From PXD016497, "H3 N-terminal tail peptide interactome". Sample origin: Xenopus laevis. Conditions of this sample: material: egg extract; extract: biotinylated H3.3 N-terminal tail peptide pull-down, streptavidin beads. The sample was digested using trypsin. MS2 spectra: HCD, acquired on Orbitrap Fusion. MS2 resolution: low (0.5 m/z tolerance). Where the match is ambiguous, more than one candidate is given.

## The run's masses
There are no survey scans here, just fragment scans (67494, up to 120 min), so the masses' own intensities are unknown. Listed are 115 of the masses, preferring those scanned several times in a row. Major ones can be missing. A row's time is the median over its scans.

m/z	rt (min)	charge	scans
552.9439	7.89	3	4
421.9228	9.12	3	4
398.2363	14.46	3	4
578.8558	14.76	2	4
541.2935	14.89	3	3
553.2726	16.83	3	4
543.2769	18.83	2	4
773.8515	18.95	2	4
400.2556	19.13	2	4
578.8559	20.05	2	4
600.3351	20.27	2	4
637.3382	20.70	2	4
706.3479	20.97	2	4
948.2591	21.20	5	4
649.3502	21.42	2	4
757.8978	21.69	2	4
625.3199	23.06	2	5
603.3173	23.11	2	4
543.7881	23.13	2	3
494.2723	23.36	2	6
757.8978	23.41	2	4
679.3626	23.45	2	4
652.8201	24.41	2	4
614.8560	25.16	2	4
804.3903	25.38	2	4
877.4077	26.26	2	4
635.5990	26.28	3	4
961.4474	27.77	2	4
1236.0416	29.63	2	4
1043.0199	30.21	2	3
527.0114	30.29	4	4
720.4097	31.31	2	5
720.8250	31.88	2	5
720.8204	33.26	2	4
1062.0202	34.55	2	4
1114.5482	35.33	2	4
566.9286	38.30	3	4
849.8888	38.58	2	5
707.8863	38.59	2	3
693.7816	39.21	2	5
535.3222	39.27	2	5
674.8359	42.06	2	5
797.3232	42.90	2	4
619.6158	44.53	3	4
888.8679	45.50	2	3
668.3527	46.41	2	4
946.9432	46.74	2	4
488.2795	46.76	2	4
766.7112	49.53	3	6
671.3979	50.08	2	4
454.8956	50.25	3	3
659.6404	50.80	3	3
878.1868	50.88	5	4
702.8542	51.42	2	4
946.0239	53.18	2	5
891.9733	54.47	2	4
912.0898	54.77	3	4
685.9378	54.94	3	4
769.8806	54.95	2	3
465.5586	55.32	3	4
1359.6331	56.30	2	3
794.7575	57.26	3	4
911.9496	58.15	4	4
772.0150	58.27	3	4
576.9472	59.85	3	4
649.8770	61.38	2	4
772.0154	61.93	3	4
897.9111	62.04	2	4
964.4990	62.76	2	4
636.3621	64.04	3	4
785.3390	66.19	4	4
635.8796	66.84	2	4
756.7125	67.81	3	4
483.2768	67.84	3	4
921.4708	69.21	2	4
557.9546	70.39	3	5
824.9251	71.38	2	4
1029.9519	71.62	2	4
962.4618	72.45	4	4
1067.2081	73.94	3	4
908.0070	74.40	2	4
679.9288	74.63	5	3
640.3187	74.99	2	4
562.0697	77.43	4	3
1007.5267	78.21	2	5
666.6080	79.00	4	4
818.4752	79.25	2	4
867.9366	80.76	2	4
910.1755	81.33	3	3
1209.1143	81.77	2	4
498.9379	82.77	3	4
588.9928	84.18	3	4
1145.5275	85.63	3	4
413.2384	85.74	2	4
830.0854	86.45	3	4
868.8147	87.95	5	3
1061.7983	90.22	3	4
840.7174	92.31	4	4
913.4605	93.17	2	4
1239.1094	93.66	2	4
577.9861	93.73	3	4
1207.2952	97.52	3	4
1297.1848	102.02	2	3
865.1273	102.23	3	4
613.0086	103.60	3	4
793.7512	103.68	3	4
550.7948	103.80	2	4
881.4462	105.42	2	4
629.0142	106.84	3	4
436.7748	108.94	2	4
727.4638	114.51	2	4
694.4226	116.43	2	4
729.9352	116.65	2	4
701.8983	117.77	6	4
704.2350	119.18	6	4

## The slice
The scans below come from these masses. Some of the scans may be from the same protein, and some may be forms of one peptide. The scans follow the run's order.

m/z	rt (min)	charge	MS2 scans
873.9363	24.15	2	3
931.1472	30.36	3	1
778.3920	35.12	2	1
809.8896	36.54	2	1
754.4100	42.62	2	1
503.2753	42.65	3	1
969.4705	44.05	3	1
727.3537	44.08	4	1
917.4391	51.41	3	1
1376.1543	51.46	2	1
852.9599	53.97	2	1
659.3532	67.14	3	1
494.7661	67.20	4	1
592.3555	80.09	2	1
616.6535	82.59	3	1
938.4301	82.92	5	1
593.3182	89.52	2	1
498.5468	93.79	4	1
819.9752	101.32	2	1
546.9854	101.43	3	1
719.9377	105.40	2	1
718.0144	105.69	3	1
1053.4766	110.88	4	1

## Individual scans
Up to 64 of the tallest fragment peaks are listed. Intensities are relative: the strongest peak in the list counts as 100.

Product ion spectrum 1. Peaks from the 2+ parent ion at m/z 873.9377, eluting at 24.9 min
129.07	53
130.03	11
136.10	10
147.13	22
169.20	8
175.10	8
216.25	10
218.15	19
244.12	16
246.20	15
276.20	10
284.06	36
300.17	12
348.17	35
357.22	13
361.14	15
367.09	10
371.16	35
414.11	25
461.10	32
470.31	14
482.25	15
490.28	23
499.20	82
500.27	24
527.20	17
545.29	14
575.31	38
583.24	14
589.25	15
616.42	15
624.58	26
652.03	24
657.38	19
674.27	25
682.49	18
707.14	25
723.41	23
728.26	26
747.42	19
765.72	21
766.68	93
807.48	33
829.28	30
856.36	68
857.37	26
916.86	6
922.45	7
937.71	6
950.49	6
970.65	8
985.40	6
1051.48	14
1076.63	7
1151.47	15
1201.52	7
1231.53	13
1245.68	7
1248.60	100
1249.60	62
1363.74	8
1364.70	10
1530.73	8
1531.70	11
Ranked matches:
  KSPADPTQDFNTQVAK | 99%
Assignments:
ion	m/z
y1-H2O+	129.07
y1+	147.13
b2+	216.25
y2+	218.15
y3-NH3+	300.17
b4-NH3+	367.09
b5-NH3+	482.25
b5+	499.20
b5+ M+1	500.27
b12++	652.03
y12++	682.49
y14++	766.68
y7+	807.48
y10+	1151.47
b11+	1201.52
y11-NH3+	1231.53
y11+	1248.60
y11+ M+1	1249.60
y12+	1363.74
y14+	1531.70

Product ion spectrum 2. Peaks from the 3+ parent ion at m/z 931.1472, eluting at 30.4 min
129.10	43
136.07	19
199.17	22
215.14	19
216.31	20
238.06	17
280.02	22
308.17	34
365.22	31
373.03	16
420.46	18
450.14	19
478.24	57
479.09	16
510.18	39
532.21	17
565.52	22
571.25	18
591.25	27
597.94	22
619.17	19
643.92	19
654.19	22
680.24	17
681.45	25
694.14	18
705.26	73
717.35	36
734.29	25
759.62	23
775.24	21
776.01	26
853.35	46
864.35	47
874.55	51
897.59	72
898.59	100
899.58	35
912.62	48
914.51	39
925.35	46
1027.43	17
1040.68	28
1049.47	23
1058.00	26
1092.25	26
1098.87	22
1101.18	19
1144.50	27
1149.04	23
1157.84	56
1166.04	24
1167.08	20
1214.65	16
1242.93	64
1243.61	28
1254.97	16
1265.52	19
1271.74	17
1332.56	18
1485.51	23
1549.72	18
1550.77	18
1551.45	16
Ranked matches:
  LGHGLLSGEYSKPALEKDSDIAPEHK | 90%
Assignments:
ion	m/z
y1-H2O+	129.10
imm Y	136.07
a3+	280.02
b3+	308.17
b4+	365.22
b5+	478.24
b5+ M+1	479.09
y4+	510.18
b6+	591.25
y6+ or b20-H2O+++	694.14
b8-H2O+	717.35
y14++	775.24
b9+	864.35
y24+++	874.55
precursor-H2O+++	925.35
b10+	1027.43
b20-H2O++	1040.68
b20++	1049.47
y19++	1058.00
y20++	1101.18
y21++	1157.84
y23++	1242.93
b24++	1254.97
y14+	1549.72
y14+ M+1	1550.77

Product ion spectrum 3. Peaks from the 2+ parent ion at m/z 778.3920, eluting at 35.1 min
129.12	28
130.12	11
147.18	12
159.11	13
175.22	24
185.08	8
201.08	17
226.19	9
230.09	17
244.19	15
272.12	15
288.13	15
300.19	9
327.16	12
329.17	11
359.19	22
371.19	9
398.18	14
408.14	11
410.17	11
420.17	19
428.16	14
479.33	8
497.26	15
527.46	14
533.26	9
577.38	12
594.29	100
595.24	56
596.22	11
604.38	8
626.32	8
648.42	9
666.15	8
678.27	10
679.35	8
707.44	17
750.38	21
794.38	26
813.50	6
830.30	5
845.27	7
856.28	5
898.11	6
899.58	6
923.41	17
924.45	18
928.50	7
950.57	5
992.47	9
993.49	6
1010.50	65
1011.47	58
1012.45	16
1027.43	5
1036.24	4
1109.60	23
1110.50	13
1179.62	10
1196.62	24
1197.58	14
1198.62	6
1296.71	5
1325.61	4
Ranked matches:
  SAAESVSESLPPAGPR via the M+1 peak | 99%
Assignments:
ion	m/z
b2+	159.11
y1+	175.22
b3+	230.09
y2+	272.12
y3+	329.17
b4+	359.19
y8++	398.18
b5-H2O+	428.16
y5-H2O+	479.33
y5+	497.26
y6-NH3+	577.38
y6+	594.29
a7+	604.38
y7+	707.44
y8+	794.38
b9-H2O+	830.30
y9+	923.41
y10-H2O+	992.47
y10+	1010.50
y11+	1109.60
y11+ M+1	1110.50
y12-NH3+	1179.62
y12+	1196.62
y12+ M+1	1197.58
y13+	1325.61

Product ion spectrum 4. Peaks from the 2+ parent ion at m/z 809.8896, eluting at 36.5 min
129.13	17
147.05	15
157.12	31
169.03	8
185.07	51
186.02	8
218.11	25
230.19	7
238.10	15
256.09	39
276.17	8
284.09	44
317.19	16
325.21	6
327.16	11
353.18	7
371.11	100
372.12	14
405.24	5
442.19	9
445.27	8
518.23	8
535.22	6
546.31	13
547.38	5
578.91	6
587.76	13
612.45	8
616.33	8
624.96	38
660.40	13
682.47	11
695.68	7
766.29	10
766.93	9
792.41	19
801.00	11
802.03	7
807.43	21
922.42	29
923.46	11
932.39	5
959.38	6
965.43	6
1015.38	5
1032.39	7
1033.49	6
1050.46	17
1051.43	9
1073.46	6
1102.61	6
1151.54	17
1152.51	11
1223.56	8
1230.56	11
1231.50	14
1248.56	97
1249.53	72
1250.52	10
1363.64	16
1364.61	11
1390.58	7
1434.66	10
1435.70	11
Against scan 1, this peptide measures about 128.10 Da lighter. The peaks in common include that scan's y1+, y2+, y7+, y10+, y11+, y12+, y12++ and y14++. Shifted by that mass: that scan's b5+ to 371.11 (b4+ here), b11+ to 1073.46 (b10+ here).
Ranked matches:
  SPADPTQDFNTQVAK | 99%
Assignments:
ion	m/z
y1-H2O+	129.13
y1+	147.05
a2+	157.12
b2+	185.07
y2+	218.11
b3-H2O+	238.10
b3+	256.09
y3+	317.19
b4-H2O+	353.18
b4+	371.11
b4+ M+1	372.12
y4+	445.27
y5+	546.31
y5+ M+1	547.38
y11++	624.96
y6+	660.40
y12++	682.47
y14++	766.29
precursor-H2O++	801.00
y7+	807.43
y8+	922.42
y8+ M+1	923.46
b9+	959.38
y9-H2O+	1032.39
y9+	1050.46
y9+ M+1	1051.43
b10+	1073.46
y10+	1151.54
y10+ M+1	1152.51
y11-H2O+	1230.56
y11-NH3+	1231.50
y11+	1248.56
y11+ M+1	1249.53
y12+	1363.64
y12+ M+1	1364.61
y13+	1434.66
y13+ M+1	1435.70

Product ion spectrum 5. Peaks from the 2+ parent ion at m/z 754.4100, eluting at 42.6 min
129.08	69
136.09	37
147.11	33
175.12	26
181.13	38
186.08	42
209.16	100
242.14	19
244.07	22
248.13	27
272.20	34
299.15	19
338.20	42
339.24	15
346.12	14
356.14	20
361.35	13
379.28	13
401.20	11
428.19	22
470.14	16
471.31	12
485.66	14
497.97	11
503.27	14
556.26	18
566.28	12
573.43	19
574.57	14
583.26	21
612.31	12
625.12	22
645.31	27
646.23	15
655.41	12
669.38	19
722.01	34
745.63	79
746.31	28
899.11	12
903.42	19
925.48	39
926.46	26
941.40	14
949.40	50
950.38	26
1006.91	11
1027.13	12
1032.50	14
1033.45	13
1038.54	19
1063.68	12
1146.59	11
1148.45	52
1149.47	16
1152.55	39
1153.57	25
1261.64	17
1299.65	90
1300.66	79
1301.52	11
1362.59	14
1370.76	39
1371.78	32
Ranked matches:
  HAFNLQQLQGVPR | 99%
Assignments:
ion	m/z
y1+	175.12
a2+	181.13
b2+	209.16
y2+	272.20
b3-H2O+	338.20
b3+	356.14
y4+	428.19
b4+	470.14
y5+	556.26
b5-NH3+	566.28
b5+	583.26
y6+	669.38
precursor-H2O++	745.63
y8+	925.48
y8+ M+1	926.46
y9+	1038.54
y10+	1152.55
y10+ M+1	1153.57
y11+	1299.65
y11+ M+1	1300.66
y12+	1370.76
y12+ M+1	1371.78

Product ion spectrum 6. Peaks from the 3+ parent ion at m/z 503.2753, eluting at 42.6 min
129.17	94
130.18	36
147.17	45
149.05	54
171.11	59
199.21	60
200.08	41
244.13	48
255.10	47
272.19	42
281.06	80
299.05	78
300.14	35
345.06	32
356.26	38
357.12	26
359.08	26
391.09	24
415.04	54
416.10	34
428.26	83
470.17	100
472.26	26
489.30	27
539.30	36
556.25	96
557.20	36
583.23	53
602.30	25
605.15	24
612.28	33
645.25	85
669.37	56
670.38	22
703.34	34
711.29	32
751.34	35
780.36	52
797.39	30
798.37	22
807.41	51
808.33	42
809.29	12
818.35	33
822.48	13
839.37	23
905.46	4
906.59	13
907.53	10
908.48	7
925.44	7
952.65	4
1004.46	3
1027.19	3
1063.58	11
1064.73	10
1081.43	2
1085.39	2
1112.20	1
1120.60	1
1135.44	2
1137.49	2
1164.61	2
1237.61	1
Same neutral mass as scan 5, in a different charge state and at about the same time. Shared peaks include that scan's b4+, b5+, y2+, y4+, y5+, y6+ and y8+.
Ranked matches:
  HAFNLQQLQGVPR | 99%
Assignments:
ion	m/z
y2+	272.19
b6++	356.26
y4+	428.26
b4+	470.17
y5+	556.25
y5+ M+1	557.20
b5+	583.23
y6+	669.37
y6+ M+1	670.38
b6+	711.29
y7+	797.39
b7+	839.37
y8+	925.44
b8+	952.65
b10+	1137.49

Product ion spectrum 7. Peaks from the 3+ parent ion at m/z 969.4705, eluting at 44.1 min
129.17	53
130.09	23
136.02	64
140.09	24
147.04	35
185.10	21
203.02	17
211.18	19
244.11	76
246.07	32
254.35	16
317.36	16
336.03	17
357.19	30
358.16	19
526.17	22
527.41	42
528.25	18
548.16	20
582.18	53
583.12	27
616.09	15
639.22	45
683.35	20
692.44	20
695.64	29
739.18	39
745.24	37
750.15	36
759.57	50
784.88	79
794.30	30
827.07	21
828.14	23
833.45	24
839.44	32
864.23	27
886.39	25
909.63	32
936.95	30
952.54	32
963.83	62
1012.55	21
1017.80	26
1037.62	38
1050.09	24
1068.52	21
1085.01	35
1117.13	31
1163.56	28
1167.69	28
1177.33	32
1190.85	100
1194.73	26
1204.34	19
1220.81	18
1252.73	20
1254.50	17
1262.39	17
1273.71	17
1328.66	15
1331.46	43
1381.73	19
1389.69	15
Ranked matches:
  RYFDGSGGNNHALQHYQETGFPLAVK | 99%
Assignments:
ion	m/z
a1+ or y1-H2O+	129.17
imm Y	136.02
y1+	147.04
y2+	246.07
y5+	527.41
y5+ M+1	528.25
b4+	582.18
b4+ M+1	583.12
b5+	639.22
b18+++	692.44
b13++ or y12++	695.64
b20+++	745.24
y13++ or b14++	759.57
b21+++	794.30
b15++	828.14
b23+++	864.23
b16++	909.63
b10+	1068.52
b20++	1117.13
y22++	1163.56
b21++	1190.85
y23++	1220.81
y11+	1252.73
b24++	1331.46
y12+	1389.69

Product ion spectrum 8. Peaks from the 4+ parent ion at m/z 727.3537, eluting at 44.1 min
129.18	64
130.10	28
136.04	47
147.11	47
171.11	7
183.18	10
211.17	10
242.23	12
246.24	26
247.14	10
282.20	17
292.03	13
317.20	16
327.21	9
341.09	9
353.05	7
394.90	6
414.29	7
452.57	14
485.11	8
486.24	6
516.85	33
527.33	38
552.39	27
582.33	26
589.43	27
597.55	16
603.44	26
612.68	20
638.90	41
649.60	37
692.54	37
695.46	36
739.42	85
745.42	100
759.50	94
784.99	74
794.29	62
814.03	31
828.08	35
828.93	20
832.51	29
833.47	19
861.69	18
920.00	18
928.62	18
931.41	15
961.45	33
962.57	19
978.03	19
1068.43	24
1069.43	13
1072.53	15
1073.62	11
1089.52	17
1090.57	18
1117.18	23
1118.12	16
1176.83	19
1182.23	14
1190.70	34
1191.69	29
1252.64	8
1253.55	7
The same neutral mass as scan 7, in a different charge state and at about the same time. The peaks in common include scan 7's b20++, b20+++, b21++, b21+++, y1+, y2+, y5+ and y11+.
Ranked matches:
  RYFDGSGGNNHALQHYQETGFPLAVK | 99%
Assignments:
ion	m/z
a1+ or y1-H2O+	129.18
imm Y	136.04
y1+	147.11
y2+	246.24
a2+ or b4++	292.03
y3+	317.20
y5+	527.33
b15+++	552.39
b4+	582.33
b11++	603.44
b12++	638.90
b17+++	649.60
b18+++	692.54
b13++	695.46
b20+++	745.42
y13++ or b14++	759.50
b21+++	794.29
y23+++	814.03
b15++	828.08
y8+	832.51
y8+ M+1	833.47
y16++	920.00
y9+	961.45
y9+ M+1	962.57
b10+	1068.43
b10+ M+1	1069.43
y10-NH3+	1072.53
y10-NH3+ M+1	1073.62
y10+	1089.52
b20++	1117.18
b21++	1190.70
y11+	1252.64
y11+ M+1	1253.55

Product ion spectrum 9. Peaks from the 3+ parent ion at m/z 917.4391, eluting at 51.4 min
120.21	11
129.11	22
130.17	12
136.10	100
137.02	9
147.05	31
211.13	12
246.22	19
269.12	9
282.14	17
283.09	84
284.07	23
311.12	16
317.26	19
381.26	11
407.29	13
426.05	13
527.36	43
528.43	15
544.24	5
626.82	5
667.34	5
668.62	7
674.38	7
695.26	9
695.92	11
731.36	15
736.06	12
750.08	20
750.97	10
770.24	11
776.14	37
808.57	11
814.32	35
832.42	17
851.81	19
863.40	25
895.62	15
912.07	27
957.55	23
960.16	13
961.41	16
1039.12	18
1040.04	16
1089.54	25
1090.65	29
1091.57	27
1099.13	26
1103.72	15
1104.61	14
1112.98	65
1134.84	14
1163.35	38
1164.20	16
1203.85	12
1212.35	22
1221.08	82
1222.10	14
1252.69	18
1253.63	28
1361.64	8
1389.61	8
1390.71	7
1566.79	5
Compared with scan 8, this peptide measures about 156.09 Da lighter. Recurring here: scan 8's y2+, y3+, y5+, y8+, y9+, y10+, y11+ and y23+++. Shifted by that mass, divided by the ion's charge: scan 8's b4+ to 426.05 (b3+ here), b15++ to 750.08 (b14++ here), b20++ to 1039.12 (b19++ here), b21++ to 1112.98 (b20++ here).
Ranked matches:
  YFDGSGGNNHALQHYQETGFPLAVK | 99%
Assignments:
ion	m/z
imm F	120.21
y1-H2O+	129.11
imm Y	136.10
y1+	147.05
y2+	246.22
a2+	283.09
b2+	311.12
y3+	317.26
b3+	426.05
y5+	527.36
y5+ M+1	528.43
y14+++	544.24
y11++	626.82
y6+	674.38
y12++	695.26
y7+	731.36
b14++	750.08
y22+++	776.14
y23+++	814.32
y8+	832.42
y15++	851.81
b16++	895.62
b17++	960.16
y9+	961.41
b19++	1039.12
y10+	1089.54
b20-H2O++	1103.72
b20++	1112.98
y21++	1134.84
y22++	1163.35
y23++	1221.08
y11+	1252.69
b13+	1361.64
y12+	1389.61
y12+ M+1	1390.71

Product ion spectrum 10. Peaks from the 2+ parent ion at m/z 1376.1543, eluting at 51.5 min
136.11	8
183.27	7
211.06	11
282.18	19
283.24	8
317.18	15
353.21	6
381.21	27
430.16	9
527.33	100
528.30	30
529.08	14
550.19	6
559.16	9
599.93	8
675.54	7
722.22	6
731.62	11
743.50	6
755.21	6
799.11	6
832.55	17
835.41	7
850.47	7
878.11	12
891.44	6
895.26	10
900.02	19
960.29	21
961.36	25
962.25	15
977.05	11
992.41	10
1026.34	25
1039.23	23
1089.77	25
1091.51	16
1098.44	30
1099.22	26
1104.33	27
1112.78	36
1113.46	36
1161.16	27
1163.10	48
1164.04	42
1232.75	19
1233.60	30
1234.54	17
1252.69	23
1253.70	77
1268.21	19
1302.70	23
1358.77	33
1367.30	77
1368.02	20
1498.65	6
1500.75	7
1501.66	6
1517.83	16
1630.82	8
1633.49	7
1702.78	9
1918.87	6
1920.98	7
Ranked matches:
  YFDGSGGNNHALQHYQETGFPLAVK via the M+1 peak | 99%
Assignments:
ion	m/z
y3+	317.18
y4+	430.16
y5+	527.33
y5+ M+1	528.30
y7+	731.62
y8+	832.55
b9-NH3+	895.26
y9+	961.36
y9+ M+1	962.25
y17++	977.05
b19++	1039.23
y10+	1089.77
y20++	1091.51
b20++	1112.78
b21++	1161.16
y22++	1163.10
b12+	1233.60
b12+ M+1	1234.54
y11+	1252.69
b24++	1302.70
b14+	1498.65
y13-NH3+	1500.75
y13-NH3+ M+1	1501.66
y13+	1517.83
y14+	1630.82
b17+	1918.87

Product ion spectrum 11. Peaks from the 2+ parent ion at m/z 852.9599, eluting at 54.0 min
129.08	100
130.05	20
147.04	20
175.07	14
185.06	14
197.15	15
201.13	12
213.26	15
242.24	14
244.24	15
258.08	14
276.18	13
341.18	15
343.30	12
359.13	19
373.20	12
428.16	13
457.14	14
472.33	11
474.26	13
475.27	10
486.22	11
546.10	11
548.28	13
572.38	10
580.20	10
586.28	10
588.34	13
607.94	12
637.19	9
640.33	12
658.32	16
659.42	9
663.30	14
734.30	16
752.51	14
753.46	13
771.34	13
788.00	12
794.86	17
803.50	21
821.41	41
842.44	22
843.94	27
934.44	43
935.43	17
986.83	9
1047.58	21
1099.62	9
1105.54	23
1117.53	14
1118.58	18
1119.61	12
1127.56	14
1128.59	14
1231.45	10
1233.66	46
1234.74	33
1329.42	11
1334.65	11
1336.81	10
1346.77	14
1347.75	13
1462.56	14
Ranked matches:
  VTSAIDAILSADSASRK | 99%
Assignments:
ion	m/z
y1-H2O+	129.08
y1+	147.04
b2+	201.13
b4-H2O+	341.18
b4+	359.13
y3-NH3+	373.20
b5+	472.33
y5+	548.28
b7-H2O+	640.33
b7+	658.32
y6+	663.30
y7+	734.30
b8+	771.34
y8+	821.41
precursor-H2O++	843.94
y9+	934.44
y9+ M+1	935.43
y10+	1047.58
y11+	1118.58
y11+ M+1	1119.61
y12+	1233.66
y12+ M+1	1234.74
y13+	1346.77
y13+ M+1	1347.75

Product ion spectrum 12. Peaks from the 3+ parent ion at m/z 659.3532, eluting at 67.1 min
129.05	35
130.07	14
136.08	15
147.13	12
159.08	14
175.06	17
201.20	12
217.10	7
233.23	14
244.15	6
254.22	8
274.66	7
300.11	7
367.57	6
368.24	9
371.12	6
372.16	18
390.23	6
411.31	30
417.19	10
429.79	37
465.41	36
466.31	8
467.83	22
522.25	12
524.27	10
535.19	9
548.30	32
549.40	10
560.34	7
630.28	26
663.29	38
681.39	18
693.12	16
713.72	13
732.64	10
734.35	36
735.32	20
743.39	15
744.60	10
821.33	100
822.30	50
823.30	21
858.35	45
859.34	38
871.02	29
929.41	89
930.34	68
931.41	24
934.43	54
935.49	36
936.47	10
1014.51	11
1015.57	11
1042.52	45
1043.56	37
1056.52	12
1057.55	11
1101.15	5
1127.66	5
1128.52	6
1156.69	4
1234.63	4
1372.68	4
Relative to scan 11, this peptide measures about 271.13 Da heavier. Recurring here: scan 11's y1+, y5+, y6+, y7+, y8+ and y9+. Shifted by that mass: that scan's b4+ to 630.28 (b6+ here), b5+ to 743.39 (b7+ here), b7+ to 929.41 (b9+ here), b8+ to 1042.52 (b10+ here).
Ranked matches:
  DRVTSAIDAILSADSASRK | 75%
  REVSSAIDAILSADSASRK | 20%
Assignments (best match):
ion	m/z
y1-H2O+	129.05
y1+	147.13
a2+	244.15
b2-H2O+	254.22
y5++	274.66
b3+	371.12
y3-H2O+ or b7++	372.16
y3+	390.23
y8++	411.31
b8++	429.79
b9++	465.41
y9++	467.83
b10++	522.25
y10++	524.27
y5+	548.30
y5+ M+1	549.40
b6+	630.28
y6+	663.29
y7+	734.35
y7+ M+1	735.32
b7+	743.39
y8+	821.33
y8+ M+1	822.30
b8+	858.35
b9+	929.41
y9+	934.43
y9+ M+1	935.49
b10+	1042.52
b10+ M+1	1043.56

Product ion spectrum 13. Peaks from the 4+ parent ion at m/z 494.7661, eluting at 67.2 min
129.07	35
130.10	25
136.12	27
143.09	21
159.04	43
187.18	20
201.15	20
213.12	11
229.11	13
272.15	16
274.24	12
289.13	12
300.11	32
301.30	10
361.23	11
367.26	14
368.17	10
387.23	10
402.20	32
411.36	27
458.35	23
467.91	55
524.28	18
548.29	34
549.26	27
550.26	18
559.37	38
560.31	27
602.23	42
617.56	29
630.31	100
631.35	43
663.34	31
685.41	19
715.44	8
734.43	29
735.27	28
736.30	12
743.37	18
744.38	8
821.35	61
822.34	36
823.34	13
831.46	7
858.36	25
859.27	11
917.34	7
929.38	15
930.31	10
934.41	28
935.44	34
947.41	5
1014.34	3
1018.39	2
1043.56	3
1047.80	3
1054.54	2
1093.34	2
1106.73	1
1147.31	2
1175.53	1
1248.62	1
Relative to scan 11, the neutral mass is about 271.13 Da heavier. Recurring here: scan 11's y5+, y6+, y7+, y8+, y9+ and y10+. Shifted by that mass: that scan's b4+ to 630.31 (b6+ here), b5+ to 743.37 (b7+ here), b7+ to 929.38 (b9+ here).
Ranked matches:
  DRVTSAIDAILSADSASRK | 75%
  REVSSAIDAILSADSASRK | 25%
Assignments (best match):
ion	m/z
y1-H2O+	129.07
b2+	272.15
y8++	411.36
y9++	467.91
y10++	524.28
y5+	548.29
b5+	559.37
y12++	617.56
b6+	630.31
b6+ M+1	631.35
y6+	663.34
y7+	734.43
b7+	743.37
b7+ M+1	744.38
y8+	821.35
y8+ M+1	822.34
b8+	858.36
b8+ M+1	859.27
y9-NH3+	917.34
b9+	929.38
b9+ M+1	930.31
y9+	934.41
y10+	1047.80

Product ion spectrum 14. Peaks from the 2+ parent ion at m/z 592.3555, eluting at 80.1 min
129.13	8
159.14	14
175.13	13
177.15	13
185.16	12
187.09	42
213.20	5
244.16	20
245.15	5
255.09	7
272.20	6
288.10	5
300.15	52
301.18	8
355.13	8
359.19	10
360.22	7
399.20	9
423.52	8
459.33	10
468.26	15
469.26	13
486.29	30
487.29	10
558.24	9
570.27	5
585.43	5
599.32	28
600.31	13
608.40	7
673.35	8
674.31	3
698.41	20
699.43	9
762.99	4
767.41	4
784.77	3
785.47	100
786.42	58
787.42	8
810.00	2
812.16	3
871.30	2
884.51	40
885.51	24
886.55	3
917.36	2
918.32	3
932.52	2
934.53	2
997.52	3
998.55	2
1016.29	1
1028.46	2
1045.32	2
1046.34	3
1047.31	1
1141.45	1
Ranked matches:
  DALVSVLPTIR | 99%
Assignments:
ion	m/z
a2+	159.14
y1+	175.13
b2+	187.09
a3+	272.20
y2+	288.10
b3+	300.15
b4+	399.20
b5-H2O+ or y4-H2O+	468.26
y4+ or b5+	486.29
b6+	585.43
y5+	599.32
y5+ M+1	600.31
y6+ or b7+	698.41
y7+	785.47
y7+ M+1	786.42
y8+	884.51
y8+ M+1	885.51
y9+	997.52
y9+ M+1	998.55

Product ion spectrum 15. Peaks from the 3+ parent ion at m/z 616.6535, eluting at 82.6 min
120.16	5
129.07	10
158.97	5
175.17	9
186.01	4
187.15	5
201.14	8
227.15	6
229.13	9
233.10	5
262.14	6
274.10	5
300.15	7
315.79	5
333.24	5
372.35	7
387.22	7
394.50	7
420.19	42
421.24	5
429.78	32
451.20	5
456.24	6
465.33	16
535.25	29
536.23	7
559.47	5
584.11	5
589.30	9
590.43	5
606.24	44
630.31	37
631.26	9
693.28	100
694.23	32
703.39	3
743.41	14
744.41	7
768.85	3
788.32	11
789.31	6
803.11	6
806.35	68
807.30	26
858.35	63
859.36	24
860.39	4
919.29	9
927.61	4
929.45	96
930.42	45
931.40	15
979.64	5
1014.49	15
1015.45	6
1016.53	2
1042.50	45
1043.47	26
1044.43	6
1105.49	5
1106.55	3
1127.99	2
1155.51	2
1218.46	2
Ranked matches:
  REVSSAIDAILSADSASR | 65%
  DRVTSAIDAILSADSASR | 25%
Assignments (best match):
ion	m/z
a1+	129.07
y1+	175.17
y2+	262.14
b6++	315.79
y3+	333.24
b7++	372.35
y4+	420.19
y4+ M+1	421.24
b8++	429.78
y9-H2O++	451.20
b9-H2O++	456.24
b9++	465.33
y5+	535.25
y5+ M+1	536.23
y6-NH3+	589.30
y6+	606.24
b6+	630.31
b6+ M+1	631.26
y7+	693.28
y7+ M+1	694.23
b7+	743.41
b7+ M+1	744.41
y8-H2O+	788.32
y8+	806.35
y8+ M+1	807.30
b8+	858.35
b8+ M+1	859.36
b9+	929.45
b9+ M+1	930.42
a10+	1014.49
b10+	1042.50
b10+ M+1	1043.47
y11+	1105.49
y11+ M+1	1106.55
b11+	1155.51
y12+	1218.46

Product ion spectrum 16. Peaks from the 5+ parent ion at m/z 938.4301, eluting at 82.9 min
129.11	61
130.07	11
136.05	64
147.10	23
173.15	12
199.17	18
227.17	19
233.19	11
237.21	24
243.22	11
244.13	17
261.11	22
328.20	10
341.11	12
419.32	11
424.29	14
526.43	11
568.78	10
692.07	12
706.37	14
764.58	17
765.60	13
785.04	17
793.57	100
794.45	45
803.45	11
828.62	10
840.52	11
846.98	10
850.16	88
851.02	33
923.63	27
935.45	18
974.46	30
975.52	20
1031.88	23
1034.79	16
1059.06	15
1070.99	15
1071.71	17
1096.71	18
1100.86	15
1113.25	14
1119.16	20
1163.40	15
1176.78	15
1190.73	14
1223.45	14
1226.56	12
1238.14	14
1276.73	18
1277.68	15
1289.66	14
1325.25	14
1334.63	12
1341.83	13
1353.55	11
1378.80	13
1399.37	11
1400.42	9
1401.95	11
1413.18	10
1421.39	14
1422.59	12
Ranked matches:
  VHKDECAYSFHTPETDSGLYICMNTFLGFGRPYVEQQYNK | 90%
Assignments:
ion	m/z
y1-H2O+	129.11
imm Y	136.05
y1+	147.10
b2+	237.21
y2-H2O+	243.22
y2-NH3+	244.13
y2+	261.11
y3+	424.29
y13++	793.57
y14++	850.16
y15++	923.63
b17++ or y16++	974.46
y8+	1071.71
y18++	1096.71
b25-H2O++	1413.18

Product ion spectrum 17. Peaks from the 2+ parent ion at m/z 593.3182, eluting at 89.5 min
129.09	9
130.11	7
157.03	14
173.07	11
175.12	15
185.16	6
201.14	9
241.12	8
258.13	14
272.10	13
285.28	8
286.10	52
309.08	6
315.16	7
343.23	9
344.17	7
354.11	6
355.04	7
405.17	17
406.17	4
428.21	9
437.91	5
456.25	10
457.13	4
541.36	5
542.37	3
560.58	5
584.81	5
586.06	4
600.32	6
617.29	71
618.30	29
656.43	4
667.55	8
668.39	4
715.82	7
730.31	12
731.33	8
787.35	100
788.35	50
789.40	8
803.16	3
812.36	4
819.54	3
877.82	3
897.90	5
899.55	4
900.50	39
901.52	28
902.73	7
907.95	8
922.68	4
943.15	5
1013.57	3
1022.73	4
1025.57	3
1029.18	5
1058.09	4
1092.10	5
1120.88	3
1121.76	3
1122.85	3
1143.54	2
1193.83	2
Ranked matches:
  DGLLGLPDMVR | 99%
Assignments:
ion	m/z
y1-H2O+	157.03
b2+	173.07
y1+	175.12
a3+	258.13
b3+	286.10
y3+	405.17
y3+ M+1	406.17
a5+	428.21
b5+	456.25
b5+ M+1	457.13
a6+	541.36
y5-NH3+	600.32
y5+	617.29
y5+ M+1	618.30
y6+	730.31
y7+	787.35
y7+ M+1	788.35
y8+	900.50
y8+ M+1	901.52
y9+	1013.57

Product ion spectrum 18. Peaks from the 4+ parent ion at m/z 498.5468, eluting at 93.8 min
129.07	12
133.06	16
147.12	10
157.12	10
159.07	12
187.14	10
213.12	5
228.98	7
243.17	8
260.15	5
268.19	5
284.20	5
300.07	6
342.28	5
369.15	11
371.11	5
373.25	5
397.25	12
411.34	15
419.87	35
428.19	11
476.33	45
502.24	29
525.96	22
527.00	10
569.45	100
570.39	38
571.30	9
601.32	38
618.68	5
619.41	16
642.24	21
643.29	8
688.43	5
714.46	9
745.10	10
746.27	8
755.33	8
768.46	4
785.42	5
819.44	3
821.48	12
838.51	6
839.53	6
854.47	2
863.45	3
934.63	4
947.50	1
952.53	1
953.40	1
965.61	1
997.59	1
Ranked matches:
  [Acetyl]-ADVKDALVSVLPTIRVPR | 99%
Assignments:
ion	m/z
y1-H2O+	157.12
b2+	228.98
a3+	300.07
y7++	419.87
a4+ or b8++	428.19
y8++	476.33
y9++	525.96
y10++	569.45
b6+	642.24
b6+ M+1	643.29
b7+	755.33
y14++	768.46
y7-NH3+	821.48
y7+	838.51
b8+	854.47
y8-NH3+	934.63

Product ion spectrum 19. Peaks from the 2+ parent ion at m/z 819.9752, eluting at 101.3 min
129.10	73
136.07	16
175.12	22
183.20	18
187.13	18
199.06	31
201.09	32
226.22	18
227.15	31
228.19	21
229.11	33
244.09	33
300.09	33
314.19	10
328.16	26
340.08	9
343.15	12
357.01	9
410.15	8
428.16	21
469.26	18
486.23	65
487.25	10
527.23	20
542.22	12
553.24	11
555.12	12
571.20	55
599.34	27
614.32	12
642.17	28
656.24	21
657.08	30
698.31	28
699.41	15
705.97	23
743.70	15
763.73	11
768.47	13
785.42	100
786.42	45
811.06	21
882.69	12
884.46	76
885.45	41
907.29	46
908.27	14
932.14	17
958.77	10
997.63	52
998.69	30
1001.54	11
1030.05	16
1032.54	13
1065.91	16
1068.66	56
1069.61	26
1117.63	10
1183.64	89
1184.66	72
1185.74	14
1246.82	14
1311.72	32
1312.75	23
Against scan 18, this peptide measures about 352.22 Da lighter. The peaks in common include that scan's b2+ and b6+. Shifted by that mass: scan 18's y7+ to 486.23 (y4+ here).
Ranked matches:
  [Acetyl]-ADVKDALVSVLPTIR | 99%
Assignments:
ion	m/z
y1+	175.12
a2+	201.09
b2+	229.11
a3+	300.09
b3+	328.16
a4+	428.16
y4-NH3+	469.26
y4+	486.23
y4+ M+1	487.25
b5-H2O+	553.24
b5+	571.20
y5+	599.34
a6+	614.32
b6+	642.17
y6+	698.31
y6+ M+1	699.41
y13++	705.97
y7+	785.42
y7+ M+1	786.42
precursor-H2O++	811.06
y8+	884.46
y8+ M+1	885.45
y9+	997.63
y9+ M+1	998.69
y10+	1068.66
y10+ M+1	1069.61
y11+	1183.64
y11+ M+1	1184.66
y12+	1311.72
y12+ M+1	1312.75

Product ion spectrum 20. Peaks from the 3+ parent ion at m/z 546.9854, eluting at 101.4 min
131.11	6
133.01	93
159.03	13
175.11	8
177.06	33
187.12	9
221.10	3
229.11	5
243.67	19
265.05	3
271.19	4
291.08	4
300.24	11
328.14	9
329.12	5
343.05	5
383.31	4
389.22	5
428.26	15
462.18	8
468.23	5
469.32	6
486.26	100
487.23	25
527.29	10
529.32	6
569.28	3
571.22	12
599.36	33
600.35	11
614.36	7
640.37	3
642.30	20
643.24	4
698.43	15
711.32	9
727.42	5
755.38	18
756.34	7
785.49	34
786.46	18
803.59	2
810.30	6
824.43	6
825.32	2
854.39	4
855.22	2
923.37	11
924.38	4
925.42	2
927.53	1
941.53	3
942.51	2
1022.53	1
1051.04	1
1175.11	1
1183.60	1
The same neutral mass as scan 19, in a different charge state and at about the same time. The peaks in common include that scan's b5+, b6+, y1+, y4+, y5+, y6+, y7+ and y11+.
Ranked matches:
  [Acetyl]-ADVKDALVSVLPTIR | 99%
Assignments:
ion	m/z
y1+	175.11
b2+	229.11
y4++	243.67
y2-NH3+	271.19
a3+ or y5++	300.24
b3+	328.14
y3+	389.22
b9-H2O++	462.18
y4-H2O+	468.23
y4-NH3+	469.32
y4+	486.26
y4+ M+1	487.23
b5+	571.22
y5+	599.36
y5+ M+1	600.35
a6+	614.36
b6+	642.30
b6+ M+1	643.24
y6+	698.43
b7+	755.38
b7+ M+1	756.34
y7+	785.49
y7+ M+1	786.46
b8+	854.39
b8+ M+1	855.22
b9-H2O+	923.37
b9-H2O+ M+1	924.38
b9+	941.53
b9+ M+1	942.51
b10-H2O+	1022.53
y11+	1183.60

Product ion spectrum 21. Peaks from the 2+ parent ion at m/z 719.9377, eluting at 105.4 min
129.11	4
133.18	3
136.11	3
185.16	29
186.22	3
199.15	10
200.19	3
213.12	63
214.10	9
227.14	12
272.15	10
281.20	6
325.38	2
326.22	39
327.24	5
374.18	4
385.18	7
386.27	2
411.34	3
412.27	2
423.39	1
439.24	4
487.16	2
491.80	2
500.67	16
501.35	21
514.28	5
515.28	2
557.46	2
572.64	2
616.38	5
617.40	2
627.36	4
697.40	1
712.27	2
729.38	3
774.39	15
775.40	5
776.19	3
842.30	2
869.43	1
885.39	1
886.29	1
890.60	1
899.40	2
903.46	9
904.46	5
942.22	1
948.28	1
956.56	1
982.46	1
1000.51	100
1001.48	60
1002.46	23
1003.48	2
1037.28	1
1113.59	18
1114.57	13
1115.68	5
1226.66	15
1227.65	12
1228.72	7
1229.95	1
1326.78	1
Ranked matches:
  LVILPEFLEIPR | 99%
Assignments:
ion	m/z
a2+	185.16
b2+	213.12
y2+	272.15
b3+	326.22
y3+	385.18
y3+ M+1	386.27
a4+	411.34
b4+	439.24
y8++	500.67
y4+	514.28
y4+ M+1	515.28
y9++	557.46
y5+	627.36
y6+	774.39
y6+ M+1	775.40
y7+	903.46
y7+ M+1	904.46
y8-H2O+	982.46
y8+	1000.51
y8+ M+1	1001.48
y9+	1113.59
y9+ M+1	1114.57
y10+	1226.66
y10+ M+1	1227.65

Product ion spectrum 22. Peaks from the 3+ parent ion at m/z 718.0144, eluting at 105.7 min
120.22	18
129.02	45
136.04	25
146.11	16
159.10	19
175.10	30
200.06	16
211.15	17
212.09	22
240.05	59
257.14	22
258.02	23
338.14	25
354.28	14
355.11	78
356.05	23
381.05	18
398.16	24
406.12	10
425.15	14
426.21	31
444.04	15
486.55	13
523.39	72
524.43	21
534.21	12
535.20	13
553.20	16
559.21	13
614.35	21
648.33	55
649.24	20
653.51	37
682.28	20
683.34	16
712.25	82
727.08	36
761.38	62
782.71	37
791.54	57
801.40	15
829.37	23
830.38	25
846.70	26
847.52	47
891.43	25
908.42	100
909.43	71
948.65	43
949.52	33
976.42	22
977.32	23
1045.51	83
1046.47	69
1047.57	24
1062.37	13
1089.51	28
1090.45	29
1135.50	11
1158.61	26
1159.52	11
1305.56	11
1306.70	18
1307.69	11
Ranked matches:
  QQDAQEFFLHFINMVER | 99%
Assignments:
ion	m/z
y1+	175.10
b2-NH3+	240.05
b2+	257.14
b3-NH3+	355.11
b3-NH3+ M+1	356.05
b4-H2O+	425.15
y8++	523.39
y4+	534.21
b5-H2O+	553.20
y5+	648.33
y5+ M+1	649.24
y10++	653.51
b6-H2O+	682.28
precursor-H2O+++	712.25
y11++	727.08
y6+	761.38
y12++	791.54
b7-H2O+	829.37
b7-NH3+	830.38
y7-NH3+ or y14++	891.43
y7+	908.42
y7+ M+1	909.43
y15++	948.65
b8-H2O+	976.42
y8+	1045.51
y8+ M+1	1046.47
b9-H2O+	1089.51
b9-NH3+	1090.45
y9+	1158.61
y9+ M+1	1159.52
y10+	1305.56

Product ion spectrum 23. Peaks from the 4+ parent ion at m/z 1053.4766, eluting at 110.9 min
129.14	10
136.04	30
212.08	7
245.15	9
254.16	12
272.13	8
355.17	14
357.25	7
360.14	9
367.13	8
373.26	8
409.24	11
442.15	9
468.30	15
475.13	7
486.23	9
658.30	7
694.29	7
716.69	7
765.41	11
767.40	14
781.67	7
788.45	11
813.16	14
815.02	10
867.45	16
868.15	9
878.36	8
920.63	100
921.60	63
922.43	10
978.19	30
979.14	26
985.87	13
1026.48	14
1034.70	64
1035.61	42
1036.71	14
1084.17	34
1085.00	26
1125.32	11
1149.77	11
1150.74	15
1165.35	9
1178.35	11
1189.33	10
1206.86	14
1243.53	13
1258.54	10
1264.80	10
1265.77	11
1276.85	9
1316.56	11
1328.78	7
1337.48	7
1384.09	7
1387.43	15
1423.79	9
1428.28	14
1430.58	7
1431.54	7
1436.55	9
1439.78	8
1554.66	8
Ranked matches:
  LGTITPDGGDVYSYDEDDMVLDPNLAEHLSHFGIDMMK | 98%
Assignments:
ion	m/z
y1-H2O+	129.14
imm Y	136.04
b3-H2O+	254.16
b3+	272.13
a4+	357.25
b4-H2O+	367.13
y3+	409.24
b5-H2O+	468.30
b5+	486.23
y11++	658.30
y6+	694.29
y14++	815.02
y16++	920.63
y17++ or y8+	978.19
b11+	1026.48
y18++	1034.70
y19++	1084.17
y20++	1149.77
b12+	1189.33
b13-H2O+	1258.54
y22++	1264.80
b26++	1384.09
b15+	1554.66

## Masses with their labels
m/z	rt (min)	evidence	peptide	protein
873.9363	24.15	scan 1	KSPADPTQDFNTQVAK	usp5.S
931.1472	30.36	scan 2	LGHGLLSGEYSKPALEKDSDIAPEHK	a variant or close relative of usp5.S
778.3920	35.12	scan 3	SAAESVSESLPPAGPR via the M+1 peak	a variant or close relative of usp5.S
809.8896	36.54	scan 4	SPADPTQDFNTQVAK	usp5.S
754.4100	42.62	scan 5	HAFNLQQLQGVPR	a variant or close relative of usp5.S
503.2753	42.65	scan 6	HAFNLQQLQGVPR	a variant or close relative of usp5.S
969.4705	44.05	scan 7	RYFDGSGGNNHALQHYQETGFPLAVK	usp5.S
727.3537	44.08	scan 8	RYFDGSGGNNHALQHYQETGFPLAVK	usp5.S
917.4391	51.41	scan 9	YFDGSGGNNHALQHYQETGFPLAVK	usp5.S
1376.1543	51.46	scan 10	YFDGSGGNNHALQHYQETGFPLAVK via the M+1 peak	usp5.S
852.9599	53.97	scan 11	VTSAIDAILSADSASRK	usp5.S
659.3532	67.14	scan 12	DRVTSAIDAILSADSASRK (uncertain)	usp5.S, if the peptide is right
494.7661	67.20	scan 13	DRVTSAIDAILSADSASRK (uncertain)	usp5.S, if the peptide is right
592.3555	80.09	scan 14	DALVSVLPTIR	usp5.S
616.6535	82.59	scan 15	REVSSAIDAILSADSASR (uncertain)	-
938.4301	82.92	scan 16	VHKDECAYSFHTPETDSGLYICMNTFLGFGRPYVEQQYNK	usp5.S
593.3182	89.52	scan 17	DGLLGLPDMVR	usp5.S
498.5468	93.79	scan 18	[Acetyl]-ADVKDALVSVLPTIRVPR	usp5.S
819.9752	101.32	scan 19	[Acetyl]-ADVKDALVSVLPTIR	usp5.S
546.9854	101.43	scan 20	[Acetyl]-ADVKDALVSVLPTIR	usp5.S
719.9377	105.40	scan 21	LVILPEFLEIPR	usp5.S
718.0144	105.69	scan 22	QQDAQEFFLHFINMVER	a variant or close relative of usp5.S
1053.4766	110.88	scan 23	LGTITPDGGDVYSYDEDDMVLDPNLAEHLSHFGIDMMK	usp5.S

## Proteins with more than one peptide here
- Scans 1, 2, 3, 4, 5, 6, 7, 8, 9, 10, 11, 14, 16, 17, 18, 19, 20, 21, 22 and 23: 16 peptides of Ubiquitin carboxyl-terminal hydrolase (usp5.S, A0A8J0T4P2) or of its close relatives. Scans 12 and 13 may belong here too.